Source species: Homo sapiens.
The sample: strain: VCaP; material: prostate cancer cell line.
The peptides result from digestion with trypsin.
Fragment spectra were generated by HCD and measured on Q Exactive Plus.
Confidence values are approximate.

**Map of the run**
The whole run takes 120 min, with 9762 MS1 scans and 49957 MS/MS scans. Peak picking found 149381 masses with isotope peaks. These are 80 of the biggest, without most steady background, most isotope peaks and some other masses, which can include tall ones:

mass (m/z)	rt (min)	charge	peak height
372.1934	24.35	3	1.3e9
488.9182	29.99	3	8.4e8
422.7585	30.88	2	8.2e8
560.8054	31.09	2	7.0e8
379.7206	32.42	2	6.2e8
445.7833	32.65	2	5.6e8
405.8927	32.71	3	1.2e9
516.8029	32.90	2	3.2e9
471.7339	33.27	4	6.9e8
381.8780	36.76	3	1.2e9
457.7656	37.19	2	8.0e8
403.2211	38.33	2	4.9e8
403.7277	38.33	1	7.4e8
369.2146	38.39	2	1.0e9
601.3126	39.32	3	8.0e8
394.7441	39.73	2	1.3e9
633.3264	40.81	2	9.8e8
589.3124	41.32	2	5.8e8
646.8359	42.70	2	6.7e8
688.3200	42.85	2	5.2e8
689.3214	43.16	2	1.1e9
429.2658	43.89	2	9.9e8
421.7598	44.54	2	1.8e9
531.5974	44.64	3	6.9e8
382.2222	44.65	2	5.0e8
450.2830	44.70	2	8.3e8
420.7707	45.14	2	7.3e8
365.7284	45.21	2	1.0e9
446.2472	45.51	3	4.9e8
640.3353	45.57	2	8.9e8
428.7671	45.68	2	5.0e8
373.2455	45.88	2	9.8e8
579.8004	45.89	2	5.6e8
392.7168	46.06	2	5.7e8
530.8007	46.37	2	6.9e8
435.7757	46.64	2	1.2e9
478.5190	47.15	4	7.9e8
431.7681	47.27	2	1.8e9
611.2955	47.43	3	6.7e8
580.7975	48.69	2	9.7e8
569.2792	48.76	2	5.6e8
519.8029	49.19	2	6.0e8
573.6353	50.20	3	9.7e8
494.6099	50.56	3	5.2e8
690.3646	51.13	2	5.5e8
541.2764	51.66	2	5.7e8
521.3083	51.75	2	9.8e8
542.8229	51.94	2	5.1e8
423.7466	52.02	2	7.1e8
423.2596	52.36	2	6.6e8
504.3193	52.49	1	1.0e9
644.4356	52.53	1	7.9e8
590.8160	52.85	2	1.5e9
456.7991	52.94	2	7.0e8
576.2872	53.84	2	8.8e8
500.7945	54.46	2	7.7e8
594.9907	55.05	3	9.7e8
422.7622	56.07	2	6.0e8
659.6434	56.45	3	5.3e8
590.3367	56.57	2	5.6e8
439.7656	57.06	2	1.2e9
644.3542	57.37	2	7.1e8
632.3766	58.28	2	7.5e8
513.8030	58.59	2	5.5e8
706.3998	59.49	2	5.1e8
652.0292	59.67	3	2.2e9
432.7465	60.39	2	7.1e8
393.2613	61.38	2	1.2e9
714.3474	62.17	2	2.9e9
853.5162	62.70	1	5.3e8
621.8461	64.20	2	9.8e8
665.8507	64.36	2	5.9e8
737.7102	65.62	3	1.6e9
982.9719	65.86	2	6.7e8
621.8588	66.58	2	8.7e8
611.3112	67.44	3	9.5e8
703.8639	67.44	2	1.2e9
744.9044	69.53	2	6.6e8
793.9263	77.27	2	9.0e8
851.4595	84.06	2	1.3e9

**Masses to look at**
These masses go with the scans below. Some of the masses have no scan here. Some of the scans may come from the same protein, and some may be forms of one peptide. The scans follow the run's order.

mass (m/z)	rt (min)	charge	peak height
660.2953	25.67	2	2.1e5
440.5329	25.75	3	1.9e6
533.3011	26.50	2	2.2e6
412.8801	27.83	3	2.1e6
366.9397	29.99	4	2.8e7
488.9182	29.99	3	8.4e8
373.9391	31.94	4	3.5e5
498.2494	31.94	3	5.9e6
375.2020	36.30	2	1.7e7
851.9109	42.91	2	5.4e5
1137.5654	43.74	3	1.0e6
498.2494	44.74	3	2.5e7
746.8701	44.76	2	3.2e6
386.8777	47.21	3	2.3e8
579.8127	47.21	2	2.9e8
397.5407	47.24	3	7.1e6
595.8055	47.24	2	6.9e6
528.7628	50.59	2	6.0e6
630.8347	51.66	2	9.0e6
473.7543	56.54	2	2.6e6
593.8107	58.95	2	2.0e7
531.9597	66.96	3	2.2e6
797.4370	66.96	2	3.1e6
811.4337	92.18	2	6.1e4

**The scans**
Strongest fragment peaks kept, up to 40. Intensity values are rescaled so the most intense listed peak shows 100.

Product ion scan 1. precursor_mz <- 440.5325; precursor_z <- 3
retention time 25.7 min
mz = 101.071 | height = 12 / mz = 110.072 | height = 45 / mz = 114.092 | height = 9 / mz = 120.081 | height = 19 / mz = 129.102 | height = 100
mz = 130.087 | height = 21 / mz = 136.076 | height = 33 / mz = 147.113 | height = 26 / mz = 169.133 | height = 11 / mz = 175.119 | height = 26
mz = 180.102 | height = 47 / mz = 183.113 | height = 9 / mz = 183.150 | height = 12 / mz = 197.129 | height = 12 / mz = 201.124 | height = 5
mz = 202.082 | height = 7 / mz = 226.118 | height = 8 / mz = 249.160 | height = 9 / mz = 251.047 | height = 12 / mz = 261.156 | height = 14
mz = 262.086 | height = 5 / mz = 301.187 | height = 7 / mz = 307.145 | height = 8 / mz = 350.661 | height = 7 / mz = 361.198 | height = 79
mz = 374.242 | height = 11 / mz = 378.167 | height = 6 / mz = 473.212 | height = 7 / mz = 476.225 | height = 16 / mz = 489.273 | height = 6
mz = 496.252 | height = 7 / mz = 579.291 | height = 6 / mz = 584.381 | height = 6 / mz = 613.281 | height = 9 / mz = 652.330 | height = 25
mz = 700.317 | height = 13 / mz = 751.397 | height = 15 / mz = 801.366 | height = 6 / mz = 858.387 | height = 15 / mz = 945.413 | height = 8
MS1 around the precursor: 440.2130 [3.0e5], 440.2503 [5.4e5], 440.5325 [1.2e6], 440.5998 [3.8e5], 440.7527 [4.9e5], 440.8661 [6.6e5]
Ion assignments: y1 +R at 175.12; y2 +W at 361.20; y3 +D at 476.23; y4 +H at 613.28; y4(2+) at 307.15; y5 +S at 700.32; y5(2+) at 350.66; y6 +T at 801.37; y7 +G at 858.39; y8 +S at 945.41; y8(2+) at 473.21; b2-CH4SO at 197.13; H immonium at 110.07
Candidate peptides: {"LM(+15.99)NSGTSHDWR": "very high"}
Source protein: Transcription initiation factor TFIID subunit 2 (TAF2, Q6P1X5)

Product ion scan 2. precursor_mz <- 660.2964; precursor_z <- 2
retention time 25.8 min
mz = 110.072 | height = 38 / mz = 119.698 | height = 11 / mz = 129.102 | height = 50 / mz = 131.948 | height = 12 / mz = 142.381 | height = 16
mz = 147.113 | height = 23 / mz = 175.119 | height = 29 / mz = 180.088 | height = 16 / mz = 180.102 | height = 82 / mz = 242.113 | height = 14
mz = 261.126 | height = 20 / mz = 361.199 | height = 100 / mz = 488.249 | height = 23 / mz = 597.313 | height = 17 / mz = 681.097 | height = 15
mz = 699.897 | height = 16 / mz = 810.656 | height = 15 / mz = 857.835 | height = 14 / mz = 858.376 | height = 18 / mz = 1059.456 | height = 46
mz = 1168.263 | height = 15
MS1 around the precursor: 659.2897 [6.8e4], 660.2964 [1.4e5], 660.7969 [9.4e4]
Same neutral mass as scan 1, in a different charge state and at about the same time. Recurring here: that scan's y1, y2 and y7.
Ion assignments: y1 +R at 175.12; y2 +W at 361.20; y7 at 858.38; y9 +NS at 1059.46; b2 +LM(+15.99) at 261.13; H immonium at 110.07
Candidate peptides: {"LM(+15.99)NSGTSHDWR": "high"}
Source protein: Transcription initiation factor TFIID subunit 2 (TAF2, Q6P1X5)

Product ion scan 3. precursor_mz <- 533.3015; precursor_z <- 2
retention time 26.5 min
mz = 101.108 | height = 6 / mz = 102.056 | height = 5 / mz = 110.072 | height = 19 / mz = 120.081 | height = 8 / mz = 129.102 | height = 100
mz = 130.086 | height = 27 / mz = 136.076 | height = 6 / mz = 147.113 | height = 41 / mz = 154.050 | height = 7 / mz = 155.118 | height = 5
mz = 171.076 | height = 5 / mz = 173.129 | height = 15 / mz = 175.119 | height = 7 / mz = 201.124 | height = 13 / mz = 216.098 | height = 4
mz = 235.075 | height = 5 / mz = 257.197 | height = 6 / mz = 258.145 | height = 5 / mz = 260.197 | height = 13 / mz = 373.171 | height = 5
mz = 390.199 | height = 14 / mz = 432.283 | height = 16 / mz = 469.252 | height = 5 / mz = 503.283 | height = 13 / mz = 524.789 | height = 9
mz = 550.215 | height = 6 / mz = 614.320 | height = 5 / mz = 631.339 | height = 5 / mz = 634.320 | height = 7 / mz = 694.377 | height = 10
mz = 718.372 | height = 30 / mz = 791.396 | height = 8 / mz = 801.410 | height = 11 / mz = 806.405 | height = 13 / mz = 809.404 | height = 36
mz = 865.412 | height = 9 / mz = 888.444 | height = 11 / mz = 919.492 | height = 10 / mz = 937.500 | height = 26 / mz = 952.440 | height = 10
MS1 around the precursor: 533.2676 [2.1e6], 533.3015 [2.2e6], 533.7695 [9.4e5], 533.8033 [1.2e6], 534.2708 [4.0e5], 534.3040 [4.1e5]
Ion assignments: y1 +K at 147.11; y2 +L at 260.20; y4 +TA at 432.28; y6 +FD at 694.38; y7 +D at 809.40; y8 +K at 937.50; y8(2+) at 469.25; b2 +KK at 257.20; b5 +DFD at 634.32; b7 +TA at 806.41; b8 +L at 919.49; y1-H2O at 129.10; y1-NH3 at 130.09; y7-H2O at 791.40; a1 at 101.11; precursor-NH3(2+) at 524.79; F immonium at 120.08
Candidate peptides: {"KKDFDTALK": "very high"}
Source protein: Stress-induced-phosphoprotein 1 (STIP1, P31948)

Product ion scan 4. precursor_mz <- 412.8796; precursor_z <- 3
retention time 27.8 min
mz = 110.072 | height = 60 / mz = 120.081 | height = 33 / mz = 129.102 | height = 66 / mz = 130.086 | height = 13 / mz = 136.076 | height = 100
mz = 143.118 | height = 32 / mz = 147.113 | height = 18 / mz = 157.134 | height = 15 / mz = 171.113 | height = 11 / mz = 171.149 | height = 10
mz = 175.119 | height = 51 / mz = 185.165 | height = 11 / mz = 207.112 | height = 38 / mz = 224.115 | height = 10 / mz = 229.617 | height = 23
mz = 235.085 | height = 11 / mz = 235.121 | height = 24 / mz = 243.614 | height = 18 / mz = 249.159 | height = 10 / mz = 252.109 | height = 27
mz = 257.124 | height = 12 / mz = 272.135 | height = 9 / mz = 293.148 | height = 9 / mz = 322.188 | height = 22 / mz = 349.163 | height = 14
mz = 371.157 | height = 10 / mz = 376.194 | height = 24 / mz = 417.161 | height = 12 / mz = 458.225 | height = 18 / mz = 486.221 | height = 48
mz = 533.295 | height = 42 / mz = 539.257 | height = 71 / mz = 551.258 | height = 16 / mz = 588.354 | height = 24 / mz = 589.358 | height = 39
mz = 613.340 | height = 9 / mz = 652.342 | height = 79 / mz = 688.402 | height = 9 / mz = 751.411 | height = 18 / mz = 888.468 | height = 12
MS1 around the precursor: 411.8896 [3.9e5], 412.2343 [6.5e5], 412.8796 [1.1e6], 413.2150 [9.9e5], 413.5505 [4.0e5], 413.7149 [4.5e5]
Ion assignments: y1 +R at 175.12; y3 +SN at 376.19; y4 +Y at 539.26; y5 +L at 652.34; y6 +V at 751.41; y7 +H at 888.47; b2 +PH at 235.12; b3 +N at 349.16; b4 +H at 486.22; b4(2+) at 243.61; b5(2+) +V at 293.15; y2-NH3 at 272.14; a4 at 458.23; int. HN-CO at 224.12; int. HN at 252.11; H immonium at 110.07; Y immonium at 136.08
Candidate peptides: {"PHNHVLYSNR": "very high"}
Source protein: Stress-induced-phosphoprotein 1 (STIP1, P31948)

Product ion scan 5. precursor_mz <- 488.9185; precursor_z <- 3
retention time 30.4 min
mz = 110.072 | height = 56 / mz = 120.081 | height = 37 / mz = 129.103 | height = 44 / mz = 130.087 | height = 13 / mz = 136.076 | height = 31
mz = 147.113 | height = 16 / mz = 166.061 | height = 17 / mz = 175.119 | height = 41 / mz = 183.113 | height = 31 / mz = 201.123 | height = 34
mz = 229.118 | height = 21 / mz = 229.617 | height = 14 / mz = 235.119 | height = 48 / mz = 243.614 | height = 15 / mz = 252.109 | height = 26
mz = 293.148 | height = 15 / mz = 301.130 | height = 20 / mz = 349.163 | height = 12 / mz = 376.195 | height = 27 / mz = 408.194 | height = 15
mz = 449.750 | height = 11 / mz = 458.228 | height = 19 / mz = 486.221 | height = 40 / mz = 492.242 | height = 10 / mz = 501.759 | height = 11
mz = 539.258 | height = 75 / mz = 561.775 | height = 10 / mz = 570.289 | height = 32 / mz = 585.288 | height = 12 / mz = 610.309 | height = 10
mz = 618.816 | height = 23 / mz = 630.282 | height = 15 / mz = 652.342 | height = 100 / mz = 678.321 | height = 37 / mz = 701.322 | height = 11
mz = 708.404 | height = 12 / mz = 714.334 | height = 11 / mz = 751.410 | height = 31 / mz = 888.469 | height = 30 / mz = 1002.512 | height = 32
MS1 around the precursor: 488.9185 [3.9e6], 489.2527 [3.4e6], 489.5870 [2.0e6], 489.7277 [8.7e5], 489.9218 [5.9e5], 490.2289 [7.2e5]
Relative to scan 4, this peptide measures about 228.12 Da heavier. Recurring here: that scan's y1, y3, y4, y5, y6 and y7. Shifted by that mass: scan 4's b4 to 714.33 (b6 here).
Ion assignments: y1 +R at 175.12; y3 +SN at 376.20; y4 +Y at 539.26; y5 +L at 652.34; y6 +V at 751.41; y7 +H at 888.47; y8 +N at 1002.51; y8(2+) at 501.76; y9(2+) +H at 570.29; y10(2+) +P at 618.82; b2 +LD at 229.12; b6 at 714.33; y9-NH3(2+) at 561.78; a2 at 201.12; int. PH at 235.12; int. HN at 252.11; int. PHN at 349.16; int. PHNH at 486.22; int. PHNHV at 585.29; H immonium at 110.07; Y immonium at 136.08
Candidate peptides: {"LDPHNHVLYSNR": "very high"}
Source protein: Stress-induced-phosphoprotein 1 (STIP1, P31948)

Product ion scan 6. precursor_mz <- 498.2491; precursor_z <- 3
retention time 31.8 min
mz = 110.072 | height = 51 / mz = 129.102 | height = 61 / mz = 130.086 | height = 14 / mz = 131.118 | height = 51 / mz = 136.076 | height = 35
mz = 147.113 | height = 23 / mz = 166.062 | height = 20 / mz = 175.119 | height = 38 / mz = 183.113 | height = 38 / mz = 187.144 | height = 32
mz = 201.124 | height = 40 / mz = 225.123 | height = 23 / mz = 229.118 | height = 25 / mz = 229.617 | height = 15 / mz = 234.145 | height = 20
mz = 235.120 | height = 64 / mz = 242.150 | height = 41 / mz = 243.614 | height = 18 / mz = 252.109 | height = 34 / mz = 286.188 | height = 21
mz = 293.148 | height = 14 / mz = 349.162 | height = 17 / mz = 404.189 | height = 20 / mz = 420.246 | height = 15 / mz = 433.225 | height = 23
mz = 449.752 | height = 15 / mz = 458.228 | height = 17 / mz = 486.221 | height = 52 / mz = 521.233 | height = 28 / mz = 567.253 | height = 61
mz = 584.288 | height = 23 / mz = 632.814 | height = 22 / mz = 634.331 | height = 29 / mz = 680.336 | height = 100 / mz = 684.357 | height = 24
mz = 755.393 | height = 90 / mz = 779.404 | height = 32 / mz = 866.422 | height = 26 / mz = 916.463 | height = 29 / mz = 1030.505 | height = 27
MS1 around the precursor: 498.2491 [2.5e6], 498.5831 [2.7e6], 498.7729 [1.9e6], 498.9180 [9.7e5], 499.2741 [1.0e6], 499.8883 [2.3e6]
Compared with scan 5, the neutral mass is about 27.99 Da heavier. Shared peaks include scan 5's b2 and y1. Moved by the same mass: scan 5's y3 to 404.19, y4 to 567.25, y5 to 680.34, y6 to 779.40, y7 to 916.46.
Ion assignments: y1 +R at 175.12; y3 +S(+27.99)N at 404.19; y4 +Y at 567.25; y5 +L at 680.34; y6 +V at 779.40; y7 +H at 916.46; y8 +N at 1030.51; y9(2+) +H at 584.29; y10(2+) +P at 632.81; b2 +LD at 229.12; a2 at 201.12; int. PHN at 349.16; int. PHNH at 486.22; H immonium at 110.07; Y immonium at 136.08
Candidate peptides: {"LDPHNHVLYS(+27.99)NR": "high"}
Source protein: Stress-induced-phosphoprotein 1 (STIP1, P31948)

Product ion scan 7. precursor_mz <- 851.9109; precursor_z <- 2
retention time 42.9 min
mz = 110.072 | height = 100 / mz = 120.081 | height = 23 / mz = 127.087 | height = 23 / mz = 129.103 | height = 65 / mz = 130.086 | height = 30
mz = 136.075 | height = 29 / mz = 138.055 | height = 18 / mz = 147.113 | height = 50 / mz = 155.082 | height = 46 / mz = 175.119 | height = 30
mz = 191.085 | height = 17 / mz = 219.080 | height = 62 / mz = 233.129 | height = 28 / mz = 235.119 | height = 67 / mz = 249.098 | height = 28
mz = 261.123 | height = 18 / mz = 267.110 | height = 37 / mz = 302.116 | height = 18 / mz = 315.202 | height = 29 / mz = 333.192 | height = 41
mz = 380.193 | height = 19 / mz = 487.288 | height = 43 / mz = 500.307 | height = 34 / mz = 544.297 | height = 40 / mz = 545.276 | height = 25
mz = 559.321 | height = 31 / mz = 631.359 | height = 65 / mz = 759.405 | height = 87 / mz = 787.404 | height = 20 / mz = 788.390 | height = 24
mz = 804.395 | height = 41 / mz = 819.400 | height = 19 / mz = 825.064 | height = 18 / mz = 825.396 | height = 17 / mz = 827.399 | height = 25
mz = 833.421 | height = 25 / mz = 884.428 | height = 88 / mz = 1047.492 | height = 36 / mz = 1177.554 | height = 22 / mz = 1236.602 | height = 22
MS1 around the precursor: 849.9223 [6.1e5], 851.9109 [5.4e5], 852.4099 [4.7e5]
Ion assignments: y1 +K at 147.11; y4 +PDK at 487.29; y12 at 1236.60; b2 +M(+15.99)A at 219.08; y1-H2O at 129.10; y1-NH3 at 130.09; b2-CH4SO at 155.08; b3-H2O at 302.12; a2 at 191.09; F immonium at 120.08; Y immonium at 136.08
Candidate peptides: {"M(+15.99)ATFGSAGSINYPDKK": "high"}
Source protein: SLIT-ROBO Rho GTPase-activating protein 3 (SRGAP3, O43295)

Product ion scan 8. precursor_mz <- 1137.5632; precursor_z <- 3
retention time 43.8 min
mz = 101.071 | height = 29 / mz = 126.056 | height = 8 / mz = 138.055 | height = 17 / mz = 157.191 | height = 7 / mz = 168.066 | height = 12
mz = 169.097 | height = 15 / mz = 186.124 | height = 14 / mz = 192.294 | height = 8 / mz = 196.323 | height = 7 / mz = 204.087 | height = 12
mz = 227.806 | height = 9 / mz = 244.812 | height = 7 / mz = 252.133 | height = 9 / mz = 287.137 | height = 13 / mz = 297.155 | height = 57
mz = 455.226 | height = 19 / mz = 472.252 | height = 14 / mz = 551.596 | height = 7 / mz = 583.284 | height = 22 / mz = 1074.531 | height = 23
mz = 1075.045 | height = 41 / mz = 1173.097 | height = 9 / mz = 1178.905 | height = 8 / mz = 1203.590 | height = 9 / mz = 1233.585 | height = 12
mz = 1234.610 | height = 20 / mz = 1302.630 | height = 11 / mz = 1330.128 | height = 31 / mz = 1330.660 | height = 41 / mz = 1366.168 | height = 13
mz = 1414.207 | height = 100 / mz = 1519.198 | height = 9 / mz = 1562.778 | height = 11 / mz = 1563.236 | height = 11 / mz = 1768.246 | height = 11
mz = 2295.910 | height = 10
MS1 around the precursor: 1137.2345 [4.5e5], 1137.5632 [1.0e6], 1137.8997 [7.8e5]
Ion assignments: y13 at 1233.59; y22(2+) at 1074.53; y27(2+) at 1330.66; y28(2+) +A at 1366.17; y32(2+) at 1562.78; b3 +TGQ at 287.14; b5 +PA at 455.23; b6 +Q at 583.28; int. QPA at 297.16; Q immonium at 101.07
Candidate peptides: {"TGQPAQPAPSAQ(+0.98)QPPRPPASPDEPSVAASSVGSSR": "very low", "TGQPAQPAPSAQQ(+0.98)PPRPPASPDEPSVAASSVGSSR": "very low", "TGQPAQPAPSAQQPPRPPASPDEPSVAASSVGSSR(+0.98)": "very low"}
Localization is not certain.
Source protein: Microtubule cross-linking factor 2 (MTCL2, O94964), if the peptide is right

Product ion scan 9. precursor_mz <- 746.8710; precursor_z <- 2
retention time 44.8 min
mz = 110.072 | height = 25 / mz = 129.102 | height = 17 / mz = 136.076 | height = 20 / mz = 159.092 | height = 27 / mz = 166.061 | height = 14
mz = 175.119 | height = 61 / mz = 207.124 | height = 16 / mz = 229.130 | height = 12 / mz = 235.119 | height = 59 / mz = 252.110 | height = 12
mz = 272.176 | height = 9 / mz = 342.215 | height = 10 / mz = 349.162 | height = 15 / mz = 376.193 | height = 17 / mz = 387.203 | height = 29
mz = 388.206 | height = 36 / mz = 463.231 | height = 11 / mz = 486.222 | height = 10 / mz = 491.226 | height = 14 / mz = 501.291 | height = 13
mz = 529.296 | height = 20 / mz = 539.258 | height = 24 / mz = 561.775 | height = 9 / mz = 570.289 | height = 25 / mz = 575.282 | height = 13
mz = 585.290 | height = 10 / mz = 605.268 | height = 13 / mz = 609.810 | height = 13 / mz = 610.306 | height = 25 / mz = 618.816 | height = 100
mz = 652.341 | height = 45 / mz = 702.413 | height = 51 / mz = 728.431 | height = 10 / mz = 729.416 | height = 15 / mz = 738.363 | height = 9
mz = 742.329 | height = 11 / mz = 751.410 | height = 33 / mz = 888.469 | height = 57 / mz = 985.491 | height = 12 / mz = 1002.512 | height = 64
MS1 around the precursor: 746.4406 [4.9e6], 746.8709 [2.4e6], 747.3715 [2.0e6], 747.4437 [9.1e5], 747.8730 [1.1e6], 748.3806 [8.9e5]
Relative to scan 5, the neutral mass is about 27.99 Da heavier. Recurring here: scan 5's y3, y4, y5, y6, y7, y8, y9(2+) and y10(2+). Moved by the same mass: scan 5's b6 to 742.33.
Ion assignments: y1 +R at 175.12; y3 +SN at 376.19; y4 +Y at 539.26; y5 +L at 652.34; y6 +V at 751.41; y7 +H at 888.47; y8 +N at 1002.51; y9(2+) +H at 570.29; y10(2+) +P at 618.82; b4 at 491.23; b5 +N at 605.27; b6 +H at 742.33; y8-NH3 at 985.49; y9-NH3(2+) at 561.78; y10-H2O(2+) at 609.81; y10-NH3(2+) at 610.31; a4 at 463.23; int. PH-CO at 207.12; int. PH at 235.12; int. HN at 252.11; int. PHN at 349.16; int. PHNH at 486.22; int. PHNHV at 585.29; H immonium at 110.07; Y immonium at 136.08
Candidate peptides: {"(+27.99)-LDPHNHVLYSNR": "high"}
Source protein: Stress-induced-phosphoprotein 1 (STIP1, P31948)

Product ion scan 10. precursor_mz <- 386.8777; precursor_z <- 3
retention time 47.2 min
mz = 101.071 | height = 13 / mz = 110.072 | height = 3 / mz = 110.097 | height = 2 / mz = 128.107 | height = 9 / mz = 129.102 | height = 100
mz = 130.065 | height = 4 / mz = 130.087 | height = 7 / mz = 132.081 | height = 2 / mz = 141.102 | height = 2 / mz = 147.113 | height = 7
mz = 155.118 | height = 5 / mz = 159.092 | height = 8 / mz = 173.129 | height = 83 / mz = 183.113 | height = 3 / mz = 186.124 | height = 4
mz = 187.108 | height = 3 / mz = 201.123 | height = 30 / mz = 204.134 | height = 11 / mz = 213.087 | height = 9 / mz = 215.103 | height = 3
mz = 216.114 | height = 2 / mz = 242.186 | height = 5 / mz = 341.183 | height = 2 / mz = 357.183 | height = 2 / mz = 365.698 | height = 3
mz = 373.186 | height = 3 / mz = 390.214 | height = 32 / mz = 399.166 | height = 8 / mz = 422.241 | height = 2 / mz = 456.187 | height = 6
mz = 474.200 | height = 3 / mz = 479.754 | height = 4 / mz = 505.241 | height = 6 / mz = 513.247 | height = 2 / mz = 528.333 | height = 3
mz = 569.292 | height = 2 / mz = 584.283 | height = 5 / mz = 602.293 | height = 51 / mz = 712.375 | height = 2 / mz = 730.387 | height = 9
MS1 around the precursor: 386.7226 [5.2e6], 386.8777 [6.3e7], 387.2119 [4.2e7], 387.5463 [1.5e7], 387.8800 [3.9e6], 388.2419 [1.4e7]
Ion assignments: y1 +K at 147.11; y2 +G at 204.13; y3 +W at 390.21; y4 +D at 505.24; y5 +P at 602.29; y6 +K at 730.39; y6(2+) at 365.70; y7(2+) +L at 422.24; y8(2+) +D at 479.75; b2 +TV at 201.12; y1-H2O at 129.10; y1-NH3 at 130.09; y2-H2O at 186.12; y2-NH3 at 187.11; y3-NH3 at 373.19; y5-H2O at 584.28; y6-H2O at 712.38; y6-NH3(2+) at 357.18; b2-H2O at 183.11; a2 at 173.13; int. PD at 213.09; int. VD at 215.10; int. LK at 242.19; int. KPD at 341.18; int. PDW at 399.17; int. PDWG at 456.19; W immonium at 159.09
Candidate peptides: {"TVDLKPDWGK": "very high"}
Source protein: Stress-induced-phosphoprotein 1 (STIP1, P31948)

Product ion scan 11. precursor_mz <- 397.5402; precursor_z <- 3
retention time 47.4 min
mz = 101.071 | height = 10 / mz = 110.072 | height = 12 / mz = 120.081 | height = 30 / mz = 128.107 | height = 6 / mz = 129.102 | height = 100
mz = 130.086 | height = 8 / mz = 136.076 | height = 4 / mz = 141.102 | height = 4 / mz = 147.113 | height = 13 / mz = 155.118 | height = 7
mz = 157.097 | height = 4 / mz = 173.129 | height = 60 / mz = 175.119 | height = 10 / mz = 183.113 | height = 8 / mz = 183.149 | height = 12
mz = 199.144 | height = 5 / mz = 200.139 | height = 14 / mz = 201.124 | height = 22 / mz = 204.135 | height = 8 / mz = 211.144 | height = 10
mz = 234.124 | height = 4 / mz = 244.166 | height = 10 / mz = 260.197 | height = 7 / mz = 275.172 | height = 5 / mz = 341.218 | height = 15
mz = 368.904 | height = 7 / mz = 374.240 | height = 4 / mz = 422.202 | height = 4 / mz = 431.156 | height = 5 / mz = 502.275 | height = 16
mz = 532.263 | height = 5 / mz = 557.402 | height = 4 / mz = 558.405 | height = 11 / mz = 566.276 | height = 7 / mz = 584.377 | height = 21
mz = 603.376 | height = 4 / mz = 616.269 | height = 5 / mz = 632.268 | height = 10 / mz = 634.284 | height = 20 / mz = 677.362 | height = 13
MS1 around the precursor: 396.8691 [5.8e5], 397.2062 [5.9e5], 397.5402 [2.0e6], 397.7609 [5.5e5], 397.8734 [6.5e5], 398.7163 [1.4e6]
Relative to scan 10, this peptide measures about 31.99 Da heavier. Shared peaks include that scan's b2, y1 and y2. Shifted by that mass: scan 10's y3 to 422.20, y5 to 634.28.
Ion assignments: y1 +K at 147.11; y2 +G at 204.14; y3 +W(+31.99) at 422.20; y5 +PD at 634.28; b2 +TV at 201.12; y1-H2O at 129.10; y1-NH3 at 130.09; y5-H2O at 616.27; b2-H2O at 183.11; a2 at 173.13; int. PDW(+31.99) at 431.16
Candidate peptides: {"TVDLKPDW(+31.99)GK": "high"}
Source protein: Stress-induced-phosphoprotein 1 (STIP1, P31948)

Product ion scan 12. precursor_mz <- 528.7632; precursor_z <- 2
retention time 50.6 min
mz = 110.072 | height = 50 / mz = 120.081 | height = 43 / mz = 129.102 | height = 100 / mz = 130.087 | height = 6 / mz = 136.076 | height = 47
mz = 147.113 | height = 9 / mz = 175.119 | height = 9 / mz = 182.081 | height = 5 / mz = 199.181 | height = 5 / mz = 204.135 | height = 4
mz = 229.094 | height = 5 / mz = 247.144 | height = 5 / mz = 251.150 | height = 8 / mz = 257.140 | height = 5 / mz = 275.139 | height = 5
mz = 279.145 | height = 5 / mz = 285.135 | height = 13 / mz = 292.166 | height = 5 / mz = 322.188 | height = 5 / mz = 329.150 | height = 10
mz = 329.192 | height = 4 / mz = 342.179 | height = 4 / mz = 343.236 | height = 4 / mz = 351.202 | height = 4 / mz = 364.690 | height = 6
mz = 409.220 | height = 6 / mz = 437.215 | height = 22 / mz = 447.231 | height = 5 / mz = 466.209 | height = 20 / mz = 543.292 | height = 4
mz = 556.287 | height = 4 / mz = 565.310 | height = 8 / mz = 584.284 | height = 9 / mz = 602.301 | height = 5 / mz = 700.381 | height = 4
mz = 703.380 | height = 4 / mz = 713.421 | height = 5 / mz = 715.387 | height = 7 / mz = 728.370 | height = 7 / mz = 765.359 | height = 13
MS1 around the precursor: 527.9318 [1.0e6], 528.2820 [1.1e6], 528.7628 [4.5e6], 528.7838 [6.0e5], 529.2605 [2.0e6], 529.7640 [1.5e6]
Ion assignments: y1 +Y at 182.08; y2 +F at 329.15; y3 +H at 466.21; y6 +DAI at 765.36; y7(2+) +K at 447.23; b2 +YK at 292.17; b6 at 728.37; b6(2+) at 364.69; b2-NH3 at 275.14; a6 at 700.38; int. IH at 251.15; int. HF-CO at 257.14; int. HF at 285.14; int. AIH at 322.19; int. DAIH at 437.22; H immonium at 110.07; F immonium at 120.08; Y immonium at 136.08
Candidate peptides: {"YKDAIHFY": "very high"}
Source protein: Stress-induced-phosphoprotein 1 (STIP1, P31948)

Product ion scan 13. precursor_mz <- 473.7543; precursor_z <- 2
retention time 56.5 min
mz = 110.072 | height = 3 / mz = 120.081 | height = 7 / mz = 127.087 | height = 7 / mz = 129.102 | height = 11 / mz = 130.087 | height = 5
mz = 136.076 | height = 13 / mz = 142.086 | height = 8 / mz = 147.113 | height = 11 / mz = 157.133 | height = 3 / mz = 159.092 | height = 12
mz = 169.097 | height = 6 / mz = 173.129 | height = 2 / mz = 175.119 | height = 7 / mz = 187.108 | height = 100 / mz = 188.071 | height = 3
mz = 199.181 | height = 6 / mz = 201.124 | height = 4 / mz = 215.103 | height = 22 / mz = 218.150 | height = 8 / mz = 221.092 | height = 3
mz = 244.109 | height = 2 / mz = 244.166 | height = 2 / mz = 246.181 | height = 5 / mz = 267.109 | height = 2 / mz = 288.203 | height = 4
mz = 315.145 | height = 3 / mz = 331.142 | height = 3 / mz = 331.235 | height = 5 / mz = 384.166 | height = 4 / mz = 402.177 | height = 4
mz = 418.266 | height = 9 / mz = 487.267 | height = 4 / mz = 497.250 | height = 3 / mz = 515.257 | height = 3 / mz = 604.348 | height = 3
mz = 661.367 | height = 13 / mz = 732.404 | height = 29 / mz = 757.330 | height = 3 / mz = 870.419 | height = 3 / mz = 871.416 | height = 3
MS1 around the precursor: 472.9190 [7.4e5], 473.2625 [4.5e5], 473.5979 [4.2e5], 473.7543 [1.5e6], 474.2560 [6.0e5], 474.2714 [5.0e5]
Ion assignments: y1 +K at 147.11; y2 +A at 218.15; y3 +L at 331.24; y4 +S at 418.27; y5 +W at 604.35; y6 +G at 661.37; y7 +A at 732.40; b2 +DV at 215.10; y1-H2O at 129.10; y1-NH3 at 130.09; y2-NH3 at 201.12; a2 at 187.11; int. GW at 244.11; int. AGW at 315.15; int. GWS at 331.14; int. AGWS at 402.18; W immonium at 159.09
Candidate peptides: {"DVAGWSLAK": "very high"}
Source protein: Microtubule cross-linking factor 2 (MTCL2, O94964)

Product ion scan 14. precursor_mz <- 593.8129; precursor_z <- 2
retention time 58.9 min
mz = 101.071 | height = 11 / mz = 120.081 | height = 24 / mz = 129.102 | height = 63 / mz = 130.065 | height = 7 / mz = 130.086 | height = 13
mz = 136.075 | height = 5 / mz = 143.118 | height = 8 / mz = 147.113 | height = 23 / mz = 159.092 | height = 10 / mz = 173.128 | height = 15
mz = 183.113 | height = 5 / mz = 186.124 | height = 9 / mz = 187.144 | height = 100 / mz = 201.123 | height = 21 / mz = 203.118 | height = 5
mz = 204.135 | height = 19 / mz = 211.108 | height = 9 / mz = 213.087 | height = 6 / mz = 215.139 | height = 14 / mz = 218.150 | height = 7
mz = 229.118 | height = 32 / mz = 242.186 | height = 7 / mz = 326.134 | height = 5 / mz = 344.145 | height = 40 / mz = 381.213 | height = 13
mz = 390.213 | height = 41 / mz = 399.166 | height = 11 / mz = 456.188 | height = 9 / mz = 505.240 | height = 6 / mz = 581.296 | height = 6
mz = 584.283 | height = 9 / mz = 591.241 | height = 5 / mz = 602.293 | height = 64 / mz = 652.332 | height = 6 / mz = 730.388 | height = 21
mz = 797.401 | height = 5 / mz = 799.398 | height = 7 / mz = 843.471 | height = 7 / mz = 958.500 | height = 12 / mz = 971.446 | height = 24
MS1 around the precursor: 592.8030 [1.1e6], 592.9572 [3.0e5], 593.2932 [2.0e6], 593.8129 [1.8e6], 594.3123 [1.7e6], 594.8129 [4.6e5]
Against scan 10, the neutral mass is about 28.00 Da heavier. Shared peaks include scan 10's y1, y2, y3, y4, y5 and y6. Shifted by that mass: scan 10's b2 to 229.12.
Ion assignments: y1 +K at 147.11; y2 +G at 204.14; y3 +W at 390.21; y4 +D at 505.24; y5 +P at 602.29; y6 +K at 730.39; y7 +L at 843.47; y8 +D at 958.50; b2 +(+27.99)-TV at 229.12; b3 +D at 344.15; b7 at 797.40; y1-H2O at 129.10; y1-NH3 at 130.09; y2-H2O at 186.12; y5-H2O at 584.28; b2-H2O at 211.11; b3-H2O at 326.13; a2 at 201.12; int. PD at 213.09; int. LK at 242.19; int. PDW at 399.17; int. PDWG at 456.19; W immonium at 159.09
Candidate peptides: {"(+27.99)-TVDLKPDWGK": "high"}
Source protein: Stress-induced-phosphoprotein 1 (STIP1, P31948)

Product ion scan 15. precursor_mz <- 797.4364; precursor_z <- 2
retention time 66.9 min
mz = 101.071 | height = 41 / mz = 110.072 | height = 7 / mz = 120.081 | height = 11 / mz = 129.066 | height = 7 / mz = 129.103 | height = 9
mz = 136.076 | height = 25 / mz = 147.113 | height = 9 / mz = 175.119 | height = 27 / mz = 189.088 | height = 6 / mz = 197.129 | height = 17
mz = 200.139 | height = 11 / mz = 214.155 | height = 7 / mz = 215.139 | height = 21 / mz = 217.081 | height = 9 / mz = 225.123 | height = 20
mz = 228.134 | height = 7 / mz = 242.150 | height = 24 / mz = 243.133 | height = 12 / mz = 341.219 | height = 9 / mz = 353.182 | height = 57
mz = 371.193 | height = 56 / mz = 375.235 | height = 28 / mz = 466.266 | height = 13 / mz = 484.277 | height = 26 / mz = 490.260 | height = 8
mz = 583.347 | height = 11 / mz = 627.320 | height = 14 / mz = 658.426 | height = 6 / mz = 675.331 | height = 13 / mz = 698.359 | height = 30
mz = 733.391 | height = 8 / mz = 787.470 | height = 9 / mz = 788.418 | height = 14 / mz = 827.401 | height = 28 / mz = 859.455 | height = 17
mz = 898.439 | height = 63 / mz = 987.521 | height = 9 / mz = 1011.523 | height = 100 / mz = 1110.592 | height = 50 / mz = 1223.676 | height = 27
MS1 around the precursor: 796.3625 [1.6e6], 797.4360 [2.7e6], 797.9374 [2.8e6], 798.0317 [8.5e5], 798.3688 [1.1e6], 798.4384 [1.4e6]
Ion assignments: y1 +R at 175.12; y3 +SL at 375.24; y4 +D at 490.26; y5 +H at 627.32; y6 +A at 698.36; y7 +E at 827.40; y8 +A at 898.44; y9 +L at 1011.52; y10 +V at 1110.59; y11 +L at 1223.68; b2 +EL at 243.13; b3 +Q at 371.19; b4 +L at 484.28; b5 +V at 583.35; b2-H2O at 225.12; b3-H2O at 353.18; b4-H2O at 466.27; a2 at 215.14; int. LQ-CO at 214.16; int. LQ at 242.15; int. QLV at 341.22; Q immonium at 101.07; H immonium at 110.07
Candidate peptides: {"ELQLVLAEAHDSLR": "very high"}
Source protein: Microtubule cross-linking factor 2 (MTCL2, O94964)

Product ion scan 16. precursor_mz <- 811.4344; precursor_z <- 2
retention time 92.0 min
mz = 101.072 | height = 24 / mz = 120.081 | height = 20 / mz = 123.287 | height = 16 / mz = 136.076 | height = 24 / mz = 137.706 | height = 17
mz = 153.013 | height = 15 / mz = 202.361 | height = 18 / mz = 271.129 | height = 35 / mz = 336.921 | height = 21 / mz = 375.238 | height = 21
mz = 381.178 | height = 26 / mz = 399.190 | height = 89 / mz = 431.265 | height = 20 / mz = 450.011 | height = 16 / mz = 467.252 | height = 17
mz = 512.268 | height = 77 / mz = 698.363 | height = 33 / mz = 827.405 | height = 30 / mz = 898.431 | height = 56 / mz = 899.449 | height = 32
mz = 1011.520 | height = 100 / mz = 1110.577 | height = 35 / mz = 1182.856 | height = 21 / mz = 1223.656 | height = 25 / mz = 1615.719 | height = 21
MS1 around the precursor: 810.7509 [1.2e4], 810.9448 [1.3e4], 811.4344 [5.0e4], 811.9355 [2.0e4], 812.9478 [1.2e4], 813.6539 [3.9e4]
Compared with scan 15, the neutral mass is about 28.00 Da heavier. Recurring here: scan 15's y3, y6, y7, y8, y9, y10 and y11. Shifted by that mass: scan 15's b2 to 271.13, b3 to 399.19, b4 to 512.27.
Ion assignments: y3 +SLR at 375.24; y6 +AHD at 698.36; y7 +E at 827.41; y8 +A at 898.43; y9 +L at 1011.52; y10 +V at 1110.58; y11 +L at 1223.66; b2 +(+27.99)-EL at 271.13; b3 +Q at 399.19; b4 +L at 512.27; b3-H2O at 381.18; Q immonium at 101.07
Candidate peptides: {"(+27.99)-ELQLVLAEAHDSLR": "high"}
Source protein: Microtubule cross-linking factor 2 (MTCL2, O94964)

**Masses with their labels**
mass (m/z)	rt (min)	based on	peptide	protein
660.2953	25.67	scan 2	LM(+15.99)NSGTSHDWR	TAF2
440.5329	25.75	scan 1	LM(+15.99)NSGTSHDWR	TAF2
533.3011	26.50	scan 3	KKDFDTALK	STIP1
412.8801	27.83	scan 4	PHNHVLYSNR	STIP1
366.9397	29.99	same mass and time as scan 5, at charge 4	LDPHNHVLYSNR	STIP1
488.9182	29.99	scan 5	LDPHNHVLYSNR	STIP1
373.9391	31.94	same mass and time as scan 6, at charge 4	LDPHNHVLYS(+27.99)NR	STIP1
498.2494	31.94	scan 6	LDPHNHVLYS(+27.99)NR	STIP1
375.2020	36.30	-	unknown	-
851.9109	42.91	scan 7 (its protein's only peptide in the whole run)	M(+15.99)ATFGSAGSINYPDKK	SRGAP3 (rests on one peptide)
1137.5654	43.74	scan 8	TGQPAQPAPSAQ(+0.98)QPPRPPASPDEPSVAASSVGSSR (only a guess)	MTCL2, if the peptide is right
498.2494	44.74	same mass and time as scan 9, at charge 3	(+27.99)-LDPHNHVLYSNR	STIP1
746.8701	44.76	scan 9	(+27.99)-LDPHNHVLYSNR	STIP1
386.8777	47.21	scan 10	TVDLKPDWGK	STIP1
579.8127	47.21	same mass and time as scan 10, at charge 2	TVDLKPDWGK	STIP1
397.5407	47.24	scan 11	TVDLKPDW(+31.99)GK	STIP1
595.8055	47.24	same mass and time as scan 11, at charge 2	TVDLKPDW(+31.99)GK	STIP1
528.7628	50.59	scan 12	YKDAIHFY	STIP1
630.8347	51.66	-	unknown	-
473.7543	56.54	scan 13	DVAGWSLAK	MTCL2
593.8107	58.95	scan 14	(+27.99)-TVDLKPDWGK	STIP1
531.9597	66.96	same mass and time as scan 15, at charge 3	ELQLVLAEAHDSLR	MTCL2
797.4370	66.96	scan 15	ELQLVLAEAHDSLR	MTCL2
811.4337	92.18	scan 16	(+27.99)-ELQLVLAEAHDSLR	MTCL2

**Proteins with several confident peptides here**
- Scans 3, 4, 5, 6, 9, 10, 11, 12 and 14: 5 peptides of Stress-induced-phosphoprotein 1 (STIP1, P31948). These scans cover residues 33-44, 64-73, 238-246 and 316-323 of its 543 residues.
- Scans 13, 15 and 16: 2 peptides of Microtubule cross-linking factor 2 (MTCL2, O94964). These scans cover residues 41-49 and 822-835 of its 1661 residues. Scan 8 may belong here too.